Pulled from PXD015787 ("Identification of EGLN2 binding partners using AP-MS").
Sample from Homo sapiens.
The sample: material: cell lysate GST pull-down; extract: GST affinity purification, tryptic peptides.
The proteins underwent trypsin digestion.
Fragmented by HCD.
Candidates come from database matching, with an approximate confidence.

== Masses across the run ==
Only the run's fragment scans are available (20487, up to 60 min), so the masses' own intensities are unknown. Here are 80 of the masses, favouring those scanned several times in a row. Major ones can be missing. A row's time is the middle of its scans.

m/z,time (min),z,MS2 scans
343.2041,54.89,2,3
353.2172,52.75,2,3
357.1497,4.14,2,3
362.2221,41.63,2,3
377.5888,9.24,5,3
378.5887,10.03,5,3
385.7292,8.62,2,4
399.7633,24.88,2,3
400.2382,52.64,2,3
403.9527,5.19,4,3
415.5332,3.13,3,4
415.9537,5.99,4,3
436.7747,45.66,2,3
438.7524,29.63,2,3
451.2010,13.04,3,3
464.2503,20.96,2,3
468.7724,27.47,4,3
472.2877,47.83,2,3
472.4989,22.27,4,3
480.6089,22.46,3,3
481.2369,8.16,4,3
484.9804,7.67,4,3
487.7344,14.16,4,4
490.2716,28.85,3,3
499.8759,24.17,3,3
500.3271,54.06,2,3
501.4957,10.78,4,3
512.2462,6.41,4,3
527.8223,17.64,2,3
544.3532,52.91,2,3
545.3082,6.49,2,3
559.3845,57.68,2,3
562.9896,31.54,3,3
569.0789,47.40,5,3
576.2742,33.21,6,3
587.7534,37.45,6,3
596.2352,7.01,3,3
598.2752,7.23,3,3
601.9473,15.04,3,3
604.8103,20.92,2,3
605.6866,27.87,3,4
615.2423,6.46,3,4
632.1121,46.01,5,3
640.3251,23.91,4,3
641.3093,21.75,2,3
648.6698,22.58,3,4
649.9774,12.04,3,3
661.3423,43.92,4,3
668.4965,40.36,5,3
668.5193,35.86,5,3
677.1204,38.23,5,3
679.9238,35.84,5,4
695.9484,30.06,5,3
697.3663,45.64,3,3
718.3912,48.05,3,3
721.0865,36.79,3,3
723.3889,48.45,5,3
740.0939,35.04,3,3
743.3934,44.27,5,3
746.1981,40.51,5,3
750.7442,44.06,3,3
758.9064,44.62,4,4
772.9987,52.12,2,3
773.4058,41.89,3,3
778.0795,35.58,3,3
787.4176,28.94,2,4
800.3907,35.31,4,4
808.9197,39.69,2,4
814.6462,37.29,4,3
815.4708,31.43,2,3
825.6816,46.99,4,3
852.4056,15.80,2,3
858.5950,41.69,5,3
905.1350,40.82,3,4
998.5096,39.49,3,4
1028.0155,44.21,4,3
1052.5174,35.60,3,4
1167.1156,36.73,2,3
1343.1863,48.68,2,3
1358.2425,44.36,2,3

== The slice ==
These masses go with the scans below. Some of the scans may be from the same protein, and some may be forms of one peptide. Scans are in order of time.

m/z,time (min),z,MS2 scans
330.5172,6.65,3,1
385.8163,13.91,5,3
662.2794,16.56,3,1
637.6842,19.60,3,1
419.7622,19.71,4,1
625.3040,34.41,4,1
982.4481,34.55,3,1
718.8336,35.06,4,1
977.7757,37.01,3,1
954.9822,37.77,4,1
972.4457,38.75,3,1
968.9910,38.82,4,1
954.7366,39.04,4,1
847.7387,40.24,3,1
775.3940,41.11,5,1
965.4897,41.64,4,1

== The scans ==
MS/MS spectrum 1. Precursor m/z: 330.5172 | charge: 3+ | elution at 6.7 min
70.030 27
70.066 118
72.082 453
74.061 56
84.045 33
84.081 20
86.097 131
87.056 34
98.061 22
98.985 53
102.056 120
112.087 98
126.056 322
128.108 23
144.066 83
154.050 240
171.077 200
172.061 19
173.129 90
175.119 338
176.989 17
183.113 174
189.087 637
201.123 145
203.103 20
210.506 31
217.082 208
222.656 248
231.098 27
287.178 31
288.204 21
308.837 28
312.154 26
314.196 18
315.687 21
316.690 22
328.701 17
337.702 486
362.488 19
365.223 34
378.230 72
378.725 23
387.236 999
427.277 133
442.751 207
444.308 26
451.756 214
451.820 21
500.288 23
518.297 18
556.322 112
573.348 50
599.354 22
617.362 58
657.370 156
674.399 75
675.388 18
Proposed sequence: SEVTELRR [0.99]
Protein: Keratin, type I cytoskeletal 16 (KRT16, P08779) (or a close relative), a common contaminant
Peak assignments:
y1: 175.119
y3: 444.308
y3++: 222.656
y4: 573.348
y4++: 287.178
y5: 674.399
y5++: 337.702
y6++: 387.236
y7++: 451.756
b2: 217.082
y2-NH3: 314.196
y3-NH3: 427.277
y4-NH3: 556.322
y5-NH3: 657.370
y6-H2O++: 378.230
y6-NH3++: 378.725
y7-H2O++: 442.751
a2: 189.087
internal VT-CO: 173.129
internal VT-H2O: 183.113
internal VT: 201.123
internal TE-CO: 203.103
internal TE: 231.098
internal TELR: 500.288
imm. V: 72.082
imm. T: 74.061
imm. E-H2O: 84.045
imm. L/I: 86.097
imm. E: 102.056
imm. R-NH3: 112.087

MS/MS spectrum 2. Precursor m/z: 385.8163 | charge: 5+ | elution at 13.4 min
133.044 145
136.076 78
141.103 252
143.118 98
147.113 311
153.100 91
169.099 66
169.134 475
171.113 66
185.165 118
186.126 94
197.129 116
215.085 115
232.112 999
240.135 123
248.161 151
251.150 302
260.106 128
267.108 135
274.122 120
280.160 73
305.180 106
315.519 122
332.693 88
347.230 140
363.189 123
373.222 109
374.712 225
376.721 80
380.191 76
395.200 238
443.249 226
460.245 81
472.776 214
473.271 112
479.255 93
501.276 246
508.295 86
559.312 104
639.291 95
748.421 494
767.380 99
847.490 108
Proposed sequence: LC[+57.0215]VLHEKTPVSEK[+57.0215]VTK [0.30]; alternatively LC[+57.0215]VLHEKTPVSE[+57.0215]KVTK [0.10]
Protein: Albumin (ALB, P02769, Bos taurus), a common contaminant, if the peptide is right
Peak assignments (first sequence):
y1: 147.113
y2: 248.161
y3: 347.230
y6: 748.421
y6++: 374.712
y7: 847.490
y8++: 472.776
y8+++: 315.519
b2: 274.122
internal LHE: 380.191
imm. C(cam): 133.044

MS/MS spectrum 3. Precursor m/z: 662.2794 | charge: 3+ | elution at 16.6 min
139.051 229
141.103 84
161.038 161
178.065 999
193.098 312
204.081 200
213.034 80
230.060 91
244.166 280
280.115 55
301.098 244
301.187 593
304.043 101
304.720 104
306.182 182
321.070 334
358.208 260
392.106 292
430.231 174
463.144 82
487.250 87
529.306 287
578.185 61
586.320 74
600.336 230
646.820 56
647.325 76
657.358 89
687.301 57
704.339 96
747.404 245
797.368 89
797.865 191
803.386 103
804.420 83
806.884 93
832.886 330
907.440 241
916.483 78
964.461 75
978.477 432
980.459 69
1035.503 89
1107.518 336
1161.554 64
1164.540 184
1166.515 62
Proposed sequence: C[+57.0215]C[+57.0215]AADDK[+57.0215]EAC[+57.0215]FAVEGPK [0.50]; alternatively C[+57.0215]C[+57.0215]AADDKE[+57.0215]AC[+57.0215]FAVEGPK [0.20]
Protein: Albumin (ALB, P02769, Bos taurus), a common contaminant, if the peptide is right
Peak assignments (first sequence):
y2: 244.166
y3: 301.187
y4: 430.231
y5: 529.306
y6: 600.336
y7: 747.404
y8: 907.440
y9: 978.477
y10: 1107.518
y11++: 646.820
y12++: 704.339
y14++: 797.368
y15++: 832.886
b2: 321.070
b3: 392.106
b4: 463.144
y11++ 13C: 647.325

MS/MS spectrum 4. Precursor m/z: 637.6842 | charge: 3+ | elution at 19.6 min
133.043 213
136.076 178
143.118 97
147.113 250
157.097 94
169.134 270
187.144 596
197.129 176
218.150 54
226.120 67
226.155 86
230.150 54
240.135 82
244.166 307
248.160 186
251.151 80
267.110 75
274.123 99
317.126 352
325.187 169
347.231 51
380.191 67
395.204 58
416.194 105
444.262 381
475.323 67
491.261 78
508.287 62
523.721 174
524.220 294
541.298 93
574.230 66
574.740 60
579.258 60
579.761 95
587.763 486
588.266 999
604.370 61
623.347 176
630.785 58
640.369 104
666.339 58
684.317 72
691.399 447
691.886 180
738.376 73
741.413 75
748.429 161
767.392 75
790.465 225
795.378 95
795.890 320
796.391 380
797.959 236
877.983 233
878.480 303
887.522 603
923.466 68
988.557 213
Proposed sequence: [+43.0058]-LC[+57.0215]VLHEKTPVSEKVTK [0.90]
Protein: Albumin (ALB, P02769, Bos taurus), a common contaminant
Peak assignments:
y1: 147.113
y2: 248.160
y3: 347.231
y4: 475.323
y5: 604.370
y6: 691.399
y7: 790.465
y8: 887.522
y8++: 444.262
y9: 988.557
y11++: 623.347
y12++: 691.886
y13++: 748.429
y14++: 797.959
y15++: 877.983
b1: 157.097
b2: 317.126
b3: 416.194
b5: 666.339
b6: 795.378
b7: 923.466
y2-H2O: 230.150
internal LHE: 380.191
internal HEK: 395.204
internal LHEK: 508.287
internal PVSEK: 541.298
internal PVSEKV: 640.369
imm. C(cam): 133.043
y15++ 13C: 878.480

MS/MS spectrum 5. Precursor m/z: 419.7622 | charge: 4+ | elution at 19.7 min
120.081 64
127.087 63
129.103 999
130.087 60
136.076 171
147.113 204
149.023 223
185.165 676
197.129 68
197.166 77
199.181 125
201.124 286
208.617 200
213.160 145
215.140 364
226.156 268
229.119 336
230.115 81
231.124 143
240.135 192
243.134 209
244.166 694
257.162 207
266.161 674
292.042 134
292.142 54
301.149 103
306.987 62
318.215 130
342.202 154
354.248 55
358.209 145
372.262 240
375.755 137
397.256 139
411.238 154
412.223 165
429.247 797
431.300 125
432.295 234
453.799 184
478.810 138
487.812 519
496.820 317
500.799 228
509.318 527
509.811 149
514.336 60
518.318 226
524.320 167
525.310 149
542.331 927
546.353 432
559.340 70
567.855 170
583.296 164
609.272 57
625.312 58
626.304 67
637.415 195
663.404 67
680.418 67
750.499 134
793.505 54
Proposed sequence: KQTALVELLK[+43.0058]HKPK [0.80]
Protein: Albumin (ALB, P02769, Bos taurus), a common contaminant, if the peptide is right
Peak assignments:
y1: 147.113
y2: 244.166
y3: 372.262
y4: 509.318
y5: 680.418
y6: 793.505
y6++: 397.256
y7++: 453.799
y8++: 518.318
y9++: 567.855
b2: 257.162
b3: 358.209
b4: 429.247
b5: 542.331
y1-H2O: 129.103
y1-NH3: 130.087
y2-H2O: 226.156
y3-H2O: 354.248
y8-NH3++: 509.811
y9-NH3++: 559.340
b2-NH3: 240.135
b2-H2O++: 120.081
b4-H2O: 411.238
b4-NH3: 412.223
b5-H2O: 524.320
a5: 514.336
internal LV-CO: 185.165
internal VE-CO: 201.124
internal LV: 213.160
internal EL-CO: 215.140
internal VE: 229.119
internal QT: 230.115
internal EL: 243.134
internal HK: 266.161
internal QTA: 301.149
internal LVE: 342.202

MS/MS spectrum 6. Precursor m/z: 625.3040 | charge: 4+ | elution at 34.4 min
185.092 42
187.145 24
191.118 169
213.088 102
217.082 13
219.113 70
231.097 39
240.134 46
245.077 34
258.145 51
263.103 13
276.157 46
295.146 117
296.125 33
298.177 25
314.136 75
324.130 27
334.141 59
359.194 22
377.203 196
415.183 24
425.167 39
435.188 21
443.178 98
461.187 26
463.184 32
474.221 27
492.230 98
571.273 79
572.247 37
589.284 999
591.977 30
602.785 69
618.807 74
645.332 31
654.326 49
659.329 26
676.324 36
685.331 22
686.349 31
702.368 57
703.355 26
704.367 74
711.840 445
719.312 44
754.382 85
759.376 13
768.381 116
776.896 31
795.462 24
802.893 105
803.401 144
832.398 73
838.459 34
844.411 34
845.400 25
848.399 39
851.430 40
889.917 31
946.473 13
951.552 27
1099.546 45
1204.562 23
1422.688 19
Proposed sequence: AFDEKLFTFHADIC[+57.0215]TLPDTEK [0.99]
Protein: Albumin (ALB, P02769, Bos taurus), a common contaminant
Peak assignments:
y2: 276.157
y3: 377.203
y4: 492.230
y5: 589.284
y5++: 295.146
y6: 702.368
b2: 219.113
b3: 334.141
b4: 463.184
b6: 704.367
b7: 851.430
b9: 1099.546
b10++: 618.807
b11++: 654.326
b12++: 711.840
b13++: 768.381
b14++: 848.399
y2-H2O: 258.145
y3-H2O: 359.194
y4-H2O: 474.221
y5-H2O: 571.273
b6-H2O: 686.349
b13-H2O++: 759.376
b15-H2O++: 889.917
a2: 191.118
a4: 435.188
internal PD-CO: 185.092
internal PD: 213.088
internal DT: 217.082
internal TE: 231.097
internal DE: 245.077
internal FD: 263.103
internal PDT-H2O: 296.125
internal PDT: 314.136
internal HAD: 324.130
internal PDTE: 443.178

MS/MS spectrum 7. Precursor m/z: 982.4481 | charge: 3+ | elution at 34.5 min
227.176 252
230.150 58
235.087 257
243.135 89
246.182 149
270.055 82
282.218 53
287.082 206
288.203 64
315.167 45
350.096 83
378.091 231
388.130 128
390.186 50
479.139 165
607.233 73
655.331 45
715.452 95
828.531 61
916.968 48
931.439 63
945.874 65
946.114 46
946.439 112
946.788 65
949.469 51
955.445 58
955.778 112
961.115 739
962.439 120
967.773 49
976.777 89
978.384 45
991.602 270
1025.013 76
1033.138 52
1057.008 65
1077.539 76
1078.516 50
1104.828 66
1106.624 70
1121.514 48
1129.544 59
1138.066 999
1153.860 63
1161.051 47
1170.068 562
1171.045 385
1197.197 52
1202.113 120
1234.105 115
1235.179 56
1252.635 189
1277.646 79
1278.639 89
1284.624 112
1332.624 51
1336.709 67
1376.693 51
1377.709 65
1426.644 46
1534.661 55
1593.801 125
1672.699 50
Proposed sequence: [+57.0215]-C[+57.0215]C[+57.0215]TKPESERM[+15.9949]PC[+57.0215]TEDYLSLILNR [0.90]
Protein: Albumin (ALB, P02769, Bos taurus), a common contaminant
Peak assignments:
y6: 715.452
y7: 828.531
y8: 991.602
y9: 1106.624
y11: 1336.709
y13: 1593.801
y17++: 1057.008
y19++: 1170.068
y20++: 1234.105
y21++: 1284.624
b2: 378.091
b3: 479.139
b4: 607.233
y17-CH4SO++: 1025.013
y19-CH4SO++: 1138.066
y19-H2O++: 1161.051
y20-CH4SO++: 1202.113
y21-CH4SO++: 1252.635
a2: 350.096
parent-CH4SO+++: 961.115
parent-NH3+++: 976.777

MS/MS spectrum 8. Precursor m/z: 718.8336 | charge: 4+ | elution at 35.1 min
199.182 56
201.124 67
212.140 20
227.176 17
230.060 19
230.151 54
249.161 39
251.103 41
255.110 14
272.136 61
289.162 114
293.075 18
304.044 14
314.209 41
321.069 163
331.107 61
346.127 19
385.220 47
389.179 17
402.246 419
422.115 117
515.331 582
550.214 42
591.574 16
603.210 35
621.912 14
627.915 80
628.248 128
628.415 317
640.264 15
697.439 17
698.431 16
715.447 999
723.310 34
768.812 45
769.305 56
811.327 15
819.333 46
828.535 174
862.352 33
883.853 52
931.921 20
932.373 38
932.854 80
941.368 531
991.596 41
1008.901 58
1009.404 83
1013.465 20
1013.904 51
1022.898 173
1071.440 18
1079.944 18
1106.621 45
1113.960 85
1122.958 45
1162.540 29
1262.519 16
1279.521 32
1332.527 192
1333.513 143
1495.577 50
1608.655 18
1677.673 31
Compared with scan 7, the neutral mass is about 73.02 Da lighter. Shared peaks include that scan's y6, y7, y8 and y9.
Proposed sequence: C[+57.0215]C[+57.0215]TKPESERMPC[+57.0215]TEDYLSLILNR [0.99]
Protein: Albumin (ALB, P02769, Bos taurus), a common contaminant
Peak assignments:
y2: 289.162
y3: 402.246
y4: 515.331
y5: 628.415
y6: 715.447
y7: 828.535
y8: 991.596
y9: 1106.621
b2: 321.069
b3: 422.115
b4: 550.214
b10: 1279.521
b10++: 640.264
b12++: 768.812
b13++: 819.333
b14++: 883.853
b15++: 941.368
b15+++: 627.915
b16++: 1022.898
b18++: 1122.958
y2-NH3: 272.136
y3-NH3: 385.220
y6-H2O: 697.439
b15-NH3++: 932.854
b18-H2O++: 1113.960
a2: 293.075
internal LI-CO: 199.182
internal LS: 201.124
internal TK-H2O: 212.140
internal LI: 227.176
internal TK: 230.151
internal LSL: 314.209
internal ESE: 346.127
internal PC[+57.0215]TED: 603.210
b15+++ 13C: 628.248

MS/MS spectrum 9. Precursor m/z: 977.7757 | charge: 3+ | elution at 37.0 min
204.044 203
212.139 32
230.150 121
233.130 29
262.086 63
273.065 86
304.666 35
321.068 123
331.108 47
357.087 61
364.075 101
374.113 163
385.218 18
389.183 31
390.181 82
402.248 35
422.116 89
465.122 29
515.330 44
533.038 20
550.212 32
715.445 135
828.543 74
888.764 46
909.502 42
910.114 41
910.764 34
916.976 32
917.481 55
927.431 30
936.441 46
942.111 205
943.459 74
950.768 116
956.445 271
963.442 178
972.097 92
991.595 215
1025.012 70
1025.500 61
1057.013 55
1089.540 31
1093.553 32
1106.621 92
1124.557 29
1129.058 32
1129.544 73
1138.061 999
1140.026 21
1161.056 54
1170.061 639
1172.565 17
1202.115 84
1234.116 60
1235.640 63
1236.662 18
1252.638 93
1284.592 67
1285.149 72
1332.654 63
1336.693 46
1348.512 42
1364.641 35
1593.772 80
Against scan 7, the neutral mass is about 14.02 Da lighter. Recurring here: that scan's y7, y8, y9, y11, y13, y17++, y19++ and y20++. Shifted by that mass: that scan's b2 to 364.075, b3 to 465.122.
Proposed sequence: [+43.0058]-C[+57.0215]C[+57.0215]TKPESERM[+15.9949]PC[+57.0215]TEDYLSLILNR [0.90]
Protein: Albumin (ALB, P02769, Bos taurus), a common contaminant
Peak assignments:
y3: 402.248
y4: 515.330
y6: 715.445
y7: 828.543
y8: 991.595
y9: 1106.621
y10: 1235.640
y11: 1336.693
y13: 1593.772
y17++: 1057.013
y19++: 1170.061
y20++: 1234.116
y22++: 1364.641
b1: 204.044
b2: 364.075
b3: 465.122
y3-NH3: 385.218
y17-CH4SO++: 1025.012
y19-CH4SO++: 1138.061
y19-H2O++: 1161.056
parent-CH4SO+++: 956.445
parent-NH3+++: 972.097
internal C[+57.0215]TK: 390.181

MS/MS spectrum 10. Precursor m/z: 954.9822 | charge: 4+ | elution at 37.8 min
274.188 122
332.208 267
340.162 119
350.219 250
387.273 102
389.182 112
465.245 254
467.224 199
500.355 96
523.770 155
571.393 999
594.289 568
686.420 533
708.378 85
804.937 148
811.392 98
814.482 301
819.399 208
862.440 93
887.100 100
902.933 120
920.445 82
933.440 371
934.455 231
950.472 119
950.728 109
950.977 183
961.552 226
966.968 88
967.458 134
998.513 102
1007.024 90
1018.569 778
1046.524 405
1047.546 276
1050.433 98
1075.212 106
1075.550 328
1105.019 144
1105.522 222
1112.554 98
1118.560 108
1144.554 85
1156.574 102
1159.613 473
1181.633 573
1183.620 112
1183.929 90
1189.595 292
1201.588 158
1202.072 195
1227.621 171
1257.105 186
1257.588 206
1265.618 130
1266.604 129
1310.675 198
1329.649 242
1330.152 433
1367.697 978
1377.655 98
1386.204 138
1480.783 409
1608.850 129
Proposed sequence: HLVDEPQNLIKQNC[+57.0215]DQFEKLGEYGFQN[+0.9840]ALIVR [0.99]
Protein: Albumin (ALB, P02769, Bos taurus), a common contaminant
Peak assignments:
y2: 274.188
y3: 387.273
y4: 500.355
y5: 571.393
y6: 686.420
y7: 814.482
y8: 961.552
y9: 1018.569
y10: 1181.633
y11: 1310.675
y12: 1367.697
y13: 1480.783
y14++: 804.937
y17++: 1007.024
y19++: 1144.554
y20++: 1201.588
y21++: 1265.618
y22++: 1329.649
y23++: 1386.204
y27+++: 1075.212
y29+++: 1156.574
y30+++: 1189.595
b3: 350.219
b4: 465.245
b5: 594.289
b7: 819.399
b8: 933.440
b8++: 467.224
b9: 1046.524
b9++: 523.770
b10: 1159.613
b12++: 708.378
b15++: 902.933
b16++: 966.968
b18++: 1105.019
y17-NH3++: 998.513
y21-NH3++: 1257.105
b3-H2O: 332.208
parent-H2O++++: 950.472
parent-NH3++++: 950.728
internal PQN: 340.162
parent-NH3++++ 13C: 950.977
y27+++ 13C: 1075.550
b18++ 13C: 1105.522
y22++ 13C: 1330.152

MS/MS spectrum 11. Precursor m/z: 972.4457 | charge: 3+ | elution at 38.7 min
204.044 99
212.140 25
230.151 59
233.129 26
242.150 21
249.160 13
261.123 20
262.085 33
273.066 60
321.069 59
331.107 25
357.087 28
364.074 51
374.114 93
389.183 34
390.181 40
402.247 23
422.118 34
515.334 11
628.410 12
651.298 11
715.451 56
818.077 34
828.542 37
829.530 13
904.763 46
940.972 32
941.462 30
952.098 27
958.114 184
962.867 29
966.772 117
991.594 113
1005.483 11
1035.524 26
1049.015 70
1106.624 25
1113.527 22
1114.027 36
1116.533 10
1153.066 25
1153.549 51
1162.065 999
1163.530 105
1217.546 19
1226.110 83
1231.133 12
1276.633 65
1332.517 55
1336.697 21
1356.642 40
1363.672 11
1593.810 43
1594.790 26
Compared with scan 9, the neutral mass is about 15.99 Da lighter. Shared peaks include scan 9's b2, y3, y4, y6, y7, y8, y9 and y11. Moved by the same mass, divided by the ion's charge: scan 9's y17++ to 1049.015, y19++ to 1162.065, y20++ to 1226.110, y22++ to 1356.642.
Proposed sequence: [+43.0058]-C[+57.0215]C[+57.0215]TKPESERMPC[+57.0215]TEDYLSLILNR [0.90]
Protein: Albumin (ALB, P02769, Bos taurus), a common contaminant
Peak assignments:
y3: 402.247
y4: 515.334
y5: 628.410
y6: 715.451
y7: 828.542
y8: 991.594
y9: 1106.624
y11: 1336.697
y13: 1593.810
y15++: 940.972
y16++: 1005.483
y17++: 1049.015
y18++: 1113.527
y19++: 1162.065
y20++: 1226.110
y21++: 1276.633
y22++: 1356.642
y22+++: 904.763
b1: 204.044
b2: 364.074
b15++: 962.867
y19-H2O++: 1153.066
y19-NH3++: 1153.549
parent-NH3+++: 966.772
internal TK-H2O: 212.140
internal TK: 230.151
internal C[+57.0215]T: 262.085
internal C[+57.0215]TK: 390.181
y18++ 13C: 1114.027

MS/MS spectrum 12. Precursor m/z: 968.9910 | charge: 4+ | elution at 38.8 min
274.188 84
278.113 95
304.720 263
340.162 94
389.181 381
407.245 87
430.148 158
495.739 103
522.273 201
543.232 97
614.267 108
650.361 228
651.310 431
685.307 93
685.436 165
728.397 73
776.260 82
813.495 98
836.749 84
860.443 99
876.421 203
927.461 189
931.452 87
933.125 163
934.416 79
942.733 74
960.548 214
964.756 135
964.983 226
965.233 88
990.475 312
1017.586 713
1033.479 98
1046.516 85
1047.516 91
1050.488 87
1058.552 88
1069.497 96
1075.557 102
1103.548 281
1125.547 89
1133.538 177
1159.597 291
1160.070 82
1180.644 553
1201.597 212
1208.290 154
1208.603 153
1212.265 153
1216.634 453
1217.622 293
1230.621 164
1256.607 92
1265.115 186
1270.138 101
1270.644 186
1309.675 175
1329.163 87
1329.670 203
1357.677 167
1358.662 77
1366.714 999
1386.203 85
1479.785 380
Proposed sequence: [+57.0215]-HLVDEPQNLIKQNC[+57.0215]DQFEKLGEYGFQNALIVR [0.35]; alternatively H[+57.0215]LVDEPQNLIKQNC[+57.0215]DQFEKLGEYGFQNALIVR [0.30]; alternatively HLVD[+57.0215]EPQNLIKQNC[+57.0215]DQFEKLGEYGFQNALIVR [0.05]
Protein: Albumin (ALB, P02769, Bos taurus), a common contaminant, if the peptide is right
Peak assignments (first sequence):
y2: 274.188
y6: 685.436
y7: 813.495
y9: 1017.586
y10: 1180.644
y12: 1366.714
y13: 1479.785
y21++: 1265.115
y22++: 1329.163
b3: 407.245
b4: 522.273
b5: 651.310
b7: 876.421
b8: 990.475
b8++: 495.739
b9: 1103.548
b10: 1216.634
b15++: 931.452
b18++: 1133.538
y21-NH3++: 1256.607
a9: 1075.557
internal PQN: 340.162
y22++ 13C: 1329.670

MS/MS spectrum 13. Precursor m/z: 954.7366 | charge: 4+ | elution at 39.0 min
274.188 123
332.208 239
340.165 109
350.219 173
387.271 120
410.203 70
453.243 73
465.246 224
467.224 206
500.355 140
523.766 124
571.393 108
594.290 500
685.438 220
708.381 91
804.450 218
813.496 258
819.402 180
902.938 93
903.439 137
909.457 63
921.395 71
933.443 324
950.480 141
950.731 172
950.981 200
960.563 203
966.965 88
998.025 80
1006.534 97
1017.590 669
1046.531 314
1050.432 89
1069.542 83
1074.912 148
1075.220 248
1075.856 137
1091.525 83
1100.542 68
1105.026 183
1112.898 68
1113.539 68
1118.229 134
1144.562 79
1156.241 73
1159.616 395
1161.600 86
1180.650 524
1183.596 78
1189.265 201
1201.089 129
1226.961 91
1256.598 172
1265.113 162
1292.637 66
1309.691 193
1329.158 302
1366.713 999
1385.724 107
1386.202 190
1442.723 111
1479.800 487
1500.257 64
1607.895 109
Against scan 10, this peptide measures about 0.98 Da lighter. Shared peaks include that scan's b12++, b15++, b16++, b18++, y2, y3, y4 and y5. Moved by the same mass: that scan's y6 to 685.438, y7 to 813.496, y8 to 960.563, y9 to 1017.590, y10 to 1180.650.
Proposed sequence: HLVDEPQNLIKQNC[+57.0215]DQFEKLGEYGFQNALIVR [0.99]
Protein: Albumin (ALB, P02769, Bos taurus), a common contaminant
Peak assignments:
y2: 274.188
y3: 387.271
y4: 500.355
y5: 571.393
y6: 685.438
y7: 813.496
y8: 960.563
y9: 1017.590
y10: 1180.650
y11: 1309.691
y12: 1366.713
y13: 1479.800
y14: 1607.895
y14++: 804.450
y17++: 1006.534
y20++: 1201.089
y21++: 1265.113
y22++: 1329.158
y29+++: 1156.241
y30+++: 1189.265
y31+++: 1226.961
b3: 350.219
b4: 465.246
b5: 594.290
b7: 819.402
b7++: 410.203
b8: 933.443
b8++: 467.224
b9: 1046.531
b9++: 523.766
b10: 1159.616
b12++: 708.381
b15++: 902.938
b16++: 966.965
b18++: 1105.026
y17-NH3++: 998.025
y21-NH3++: 1256.598
b3-H2O: 332.208
parent-NH3++++: 950.480
internal PQN: 340.165
internal PQNL: 453.243
b15++ 13C: 903.439
parent-NH3++++ 13C: 950.731
parent-NH3++++ 13C2: 950.981

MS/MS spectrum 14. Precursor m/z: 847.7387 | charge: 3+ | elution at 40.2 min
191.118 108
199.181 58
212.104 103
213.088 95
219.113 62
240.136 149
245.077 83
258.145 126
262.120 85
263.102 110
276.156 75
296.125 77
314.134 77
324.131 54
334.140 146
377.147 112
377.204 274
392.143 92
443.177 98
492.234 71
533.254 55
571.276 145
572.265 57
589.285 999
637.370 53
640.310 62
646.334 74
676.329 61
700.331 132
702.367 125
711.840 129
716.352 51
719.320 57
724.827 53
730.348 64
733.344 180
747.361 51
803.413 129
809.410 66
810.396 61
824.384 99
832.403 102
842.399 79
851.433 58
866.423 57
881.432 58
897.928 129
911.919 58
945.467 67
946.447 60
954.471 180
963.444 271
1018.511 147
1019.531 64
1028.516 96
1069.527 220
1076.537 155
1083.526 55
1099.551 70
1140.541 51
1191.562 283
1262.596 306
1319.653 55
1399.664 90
Against scan 6, the neutral mass is about 43.01 Da heavier. Recurring here: that scan's y2, y3, y4, y5 and y6. Shifted by that mass, divided by the ion's charge: scan 6's b2 to 262.120, b3 to 377.147, b6 to 747.361, b10++ to 640.310, b12++ to 733.344.
Proposed sequence: [+43.0058]-AFDEKLFTFHADIC[+57.0215]TLPDTEK [0.65]; alternatively AFDEK[+43.0058]LFTFHADIC[+57.0215]TLPDTEK [0.15]
Protein: Albumin (ALB, P02769, Bos taurus), a common contaminant, if the peptide is right
Peak assignments (first sequence):
y2: 276.156
y3: 377.204
y4: 492.234
y5: 589.285
y6: 702.367
y7: 803.413
y8: 963.444
y9: 1076.537
y10: 1191.562
y11: 1262.596
y12: 1399.664
y12++: 700.331
y14++: 824.384
y15++: 897.928
y16++: 954.471
y17++: 1018.511
y19++: 1140.541
b2: 262.120
b3: 377.147
b6: 747.361
b10++: 640.310
b12++: 733.344
y2-H2O: 258.145
y5-H2O: 571.276
y5-NH3: 572.265
y16-H2O++: 945.467
b6-NH3: 730.348
b12-NH3++: 724.827
b15-NH3++: 911.919
internal PD: 213.088
internal DE: 245.077
internal FD: 263.102
internal PDT-H2O: 296.125
internal PDT: 314.134
internal HAD: 324.131
internal FDE: 392.143
internal PDTE: 443.177
internal FTFH: 533.254

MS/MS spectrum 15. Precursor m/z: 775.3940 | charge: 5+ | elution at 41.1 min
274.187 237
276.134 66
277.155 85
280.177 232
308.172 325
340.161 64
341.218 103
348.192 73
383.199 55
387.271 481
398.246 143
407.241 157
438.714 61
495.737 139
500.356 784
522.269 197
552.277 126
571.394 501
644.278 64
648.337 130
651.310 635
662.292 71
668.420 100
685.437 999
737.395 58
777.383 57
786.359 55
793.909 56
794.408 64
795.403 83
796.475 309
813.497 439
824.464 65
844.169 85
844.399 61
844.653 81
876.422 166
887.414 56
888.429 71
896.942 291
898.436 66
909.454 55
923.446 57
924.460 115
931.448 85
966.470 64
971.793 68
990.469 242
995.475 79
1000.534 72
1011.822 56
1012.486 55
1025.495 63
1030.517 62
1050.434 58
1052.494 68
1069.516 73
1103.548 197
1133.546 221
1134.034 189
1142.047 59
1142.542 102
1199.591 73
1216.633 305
Relative to scan 13, the neutral mass is about 57.02 Da heavier. Recurring here: scan 13's y2, y3, y4, y5, y6 and y7. Moved by the same mass, divided by the ion's charge: that scan's b3 to 407.241, b4 to 522.269, b5 to 651.310, b7 to 876.422, b7++ to 438.714.
Proposed sequence: [+57.0215]-HLVDEPQNLIKQNC[+57.0215]DQFEKLGEYGFQNALIVR [0.55]; alternatively H[+57.0215]LVDEPQNLIKQNC[+57.0215]DQFEKLGEYGFQNALIVR [0.15]
Protein: Albumin (ALB, P02769, Bos taurus), a common contaminant, if the peptide is right
Peak assignments (first sequence):
y2: 274.187
y3: 387.271
y4: 500.356
y5: 571.394
y6: 685.437
y7: 813.497
b2: 308.172
b3: 407.241
b4: 522.269
b5: 651.310
b7: 876.422
b7++: 438.714
b8: 990.469
b8++: 495.737
b9: 1103.548
b9++: 552.277
b10: 1216.633
b15++: 931.448
b16++: 995.475
b22+++: 898.436
b24+++: 971.793
y7-NH3: 796.475
a2: 280.177
internal QF: 276.134
internal PQN: 340.161
internal NLI: 341.218

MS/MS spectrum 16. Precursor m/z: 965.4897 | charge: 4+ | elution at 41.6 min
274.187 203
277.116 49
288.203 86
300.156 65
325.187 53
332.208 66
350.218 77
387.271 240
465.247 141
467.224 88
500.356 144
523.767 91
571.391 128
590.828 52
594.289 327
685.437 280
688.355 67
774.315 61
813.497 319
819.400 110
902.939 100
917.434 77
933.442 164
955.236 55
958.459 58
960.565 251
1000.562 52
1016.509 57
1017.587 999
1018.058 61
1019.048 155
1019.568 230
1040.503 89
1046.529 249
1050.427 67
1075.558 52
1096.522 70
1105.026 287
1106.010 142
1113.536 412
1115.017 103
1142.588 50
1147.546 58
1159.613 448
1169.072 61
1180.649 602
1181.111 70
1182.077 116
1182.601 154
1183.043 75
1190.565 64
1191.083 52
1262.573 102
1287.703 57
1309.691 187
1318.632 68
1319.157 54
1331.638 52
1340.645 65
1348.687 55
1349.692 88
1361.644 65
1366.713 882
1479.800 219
Proposed sequence: not identified

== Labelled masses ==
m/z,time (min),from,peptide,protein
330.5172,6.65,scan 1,SEVTELRR,"KRT16 (or a close relative), a contaminant"
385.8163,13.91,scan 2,LC[+57.0215]VLHEKTPVSEK[+57.0215]VTK (only a guess),"ALB of Bos taurus, a contaminant, if the peptide is right"
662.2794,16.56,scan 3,C[+57.0215]C[+57.0215]AADDK[+57.0215]EAC[+57.0215]FAVEGPK (only a guess),"ALB of Bos taurus, a contaminant, if the peptide is right"
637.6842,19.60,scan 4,[+43.0058]-LC[+57.0215]VLHEKTPVSEKVTK,"ALB of Bos taurus, a contaminant"
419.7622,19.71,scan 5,KQTALVELLK[+43.0058]HKPK (uncertain),"ALB of Bos taurus, a contaminant, if the peptide is right"
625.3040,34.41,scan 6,AFDEKLFTFHADIC[+57.0215]TLPDTEK,"ALB of Bos taurus, a contaminant"
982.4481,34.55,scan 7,[+57.0215]-C[+57.0215]C[+57.0215]TKPESERM[+15.9949]PC[+57.0215]TEDYLSLILNR,"ALB of Bos taurus, a contaminant"
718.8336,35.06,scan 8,C[+57.0215]C[+57.0215]TKPESERMPC[+57.0215]TEDYLSLILNR,"ALB of Bos taurus, a contaminant"
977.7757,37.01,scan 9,[+43.0058]-C[+57.0215]C[+57.0215]TKPESERM[+15.9949]PC[+57.0215]TEDYLSLILNR,"ALB of Bos taurus, a contaminant"
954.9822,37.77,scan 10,HLVDEPQNLIKQNC[+57.0215]DQFEKLGEYGFQN[+0.9840]ALIVR,"ALB of Bos taurus, a contaminant"
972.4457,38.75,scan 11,[+43.0058]-C[+57.0215]C[+57.0215]TKPESERMPC[+57.0215]TEDYLSLILNR,"ALB of Bos taurus, a contaminant"
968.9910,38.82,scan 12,[+57.0215]-HLVDEPQNLIKQNC[+57.0215]DQFEKLGEYGFQNALIVR (only a guess),"ALB of Bos taurus, a contaminant, if the peptide is right"
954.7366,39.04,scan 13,HLVDEPQNLIKQNC[+57.0215]DQFEKLGEYGFQNALIVR,"ALB of Bos taurus, a contaminant"
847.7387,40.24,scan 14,[+43.0058]-AFDEKLFTFHADIC[+57.0215]TLPDTEK (uncertain),"ALB of Bos taurus, a contaminant, if the peptide is right"
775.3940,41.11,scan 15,[+57.0215]-HLVDEPQNLIKQNC[+57.0215]DQFEKLGEYGFQNALIVR (uncertain),"ALB of Bos taurus, a contaminant, if the peptide is right"
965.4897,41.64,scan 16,not assigned,-

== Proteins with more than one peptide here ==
- Scans 4, 6, 7, 8, 9, 10, 11 and 13: 4 peptides of Albumin (ALB, P02769, Bos taurus), a common contaminant. These scans cover residues 402-433, 460-498 and 524-544 of its 607 residues. Scans 2, 3, 5, 12, 14 and 15 may belong here too.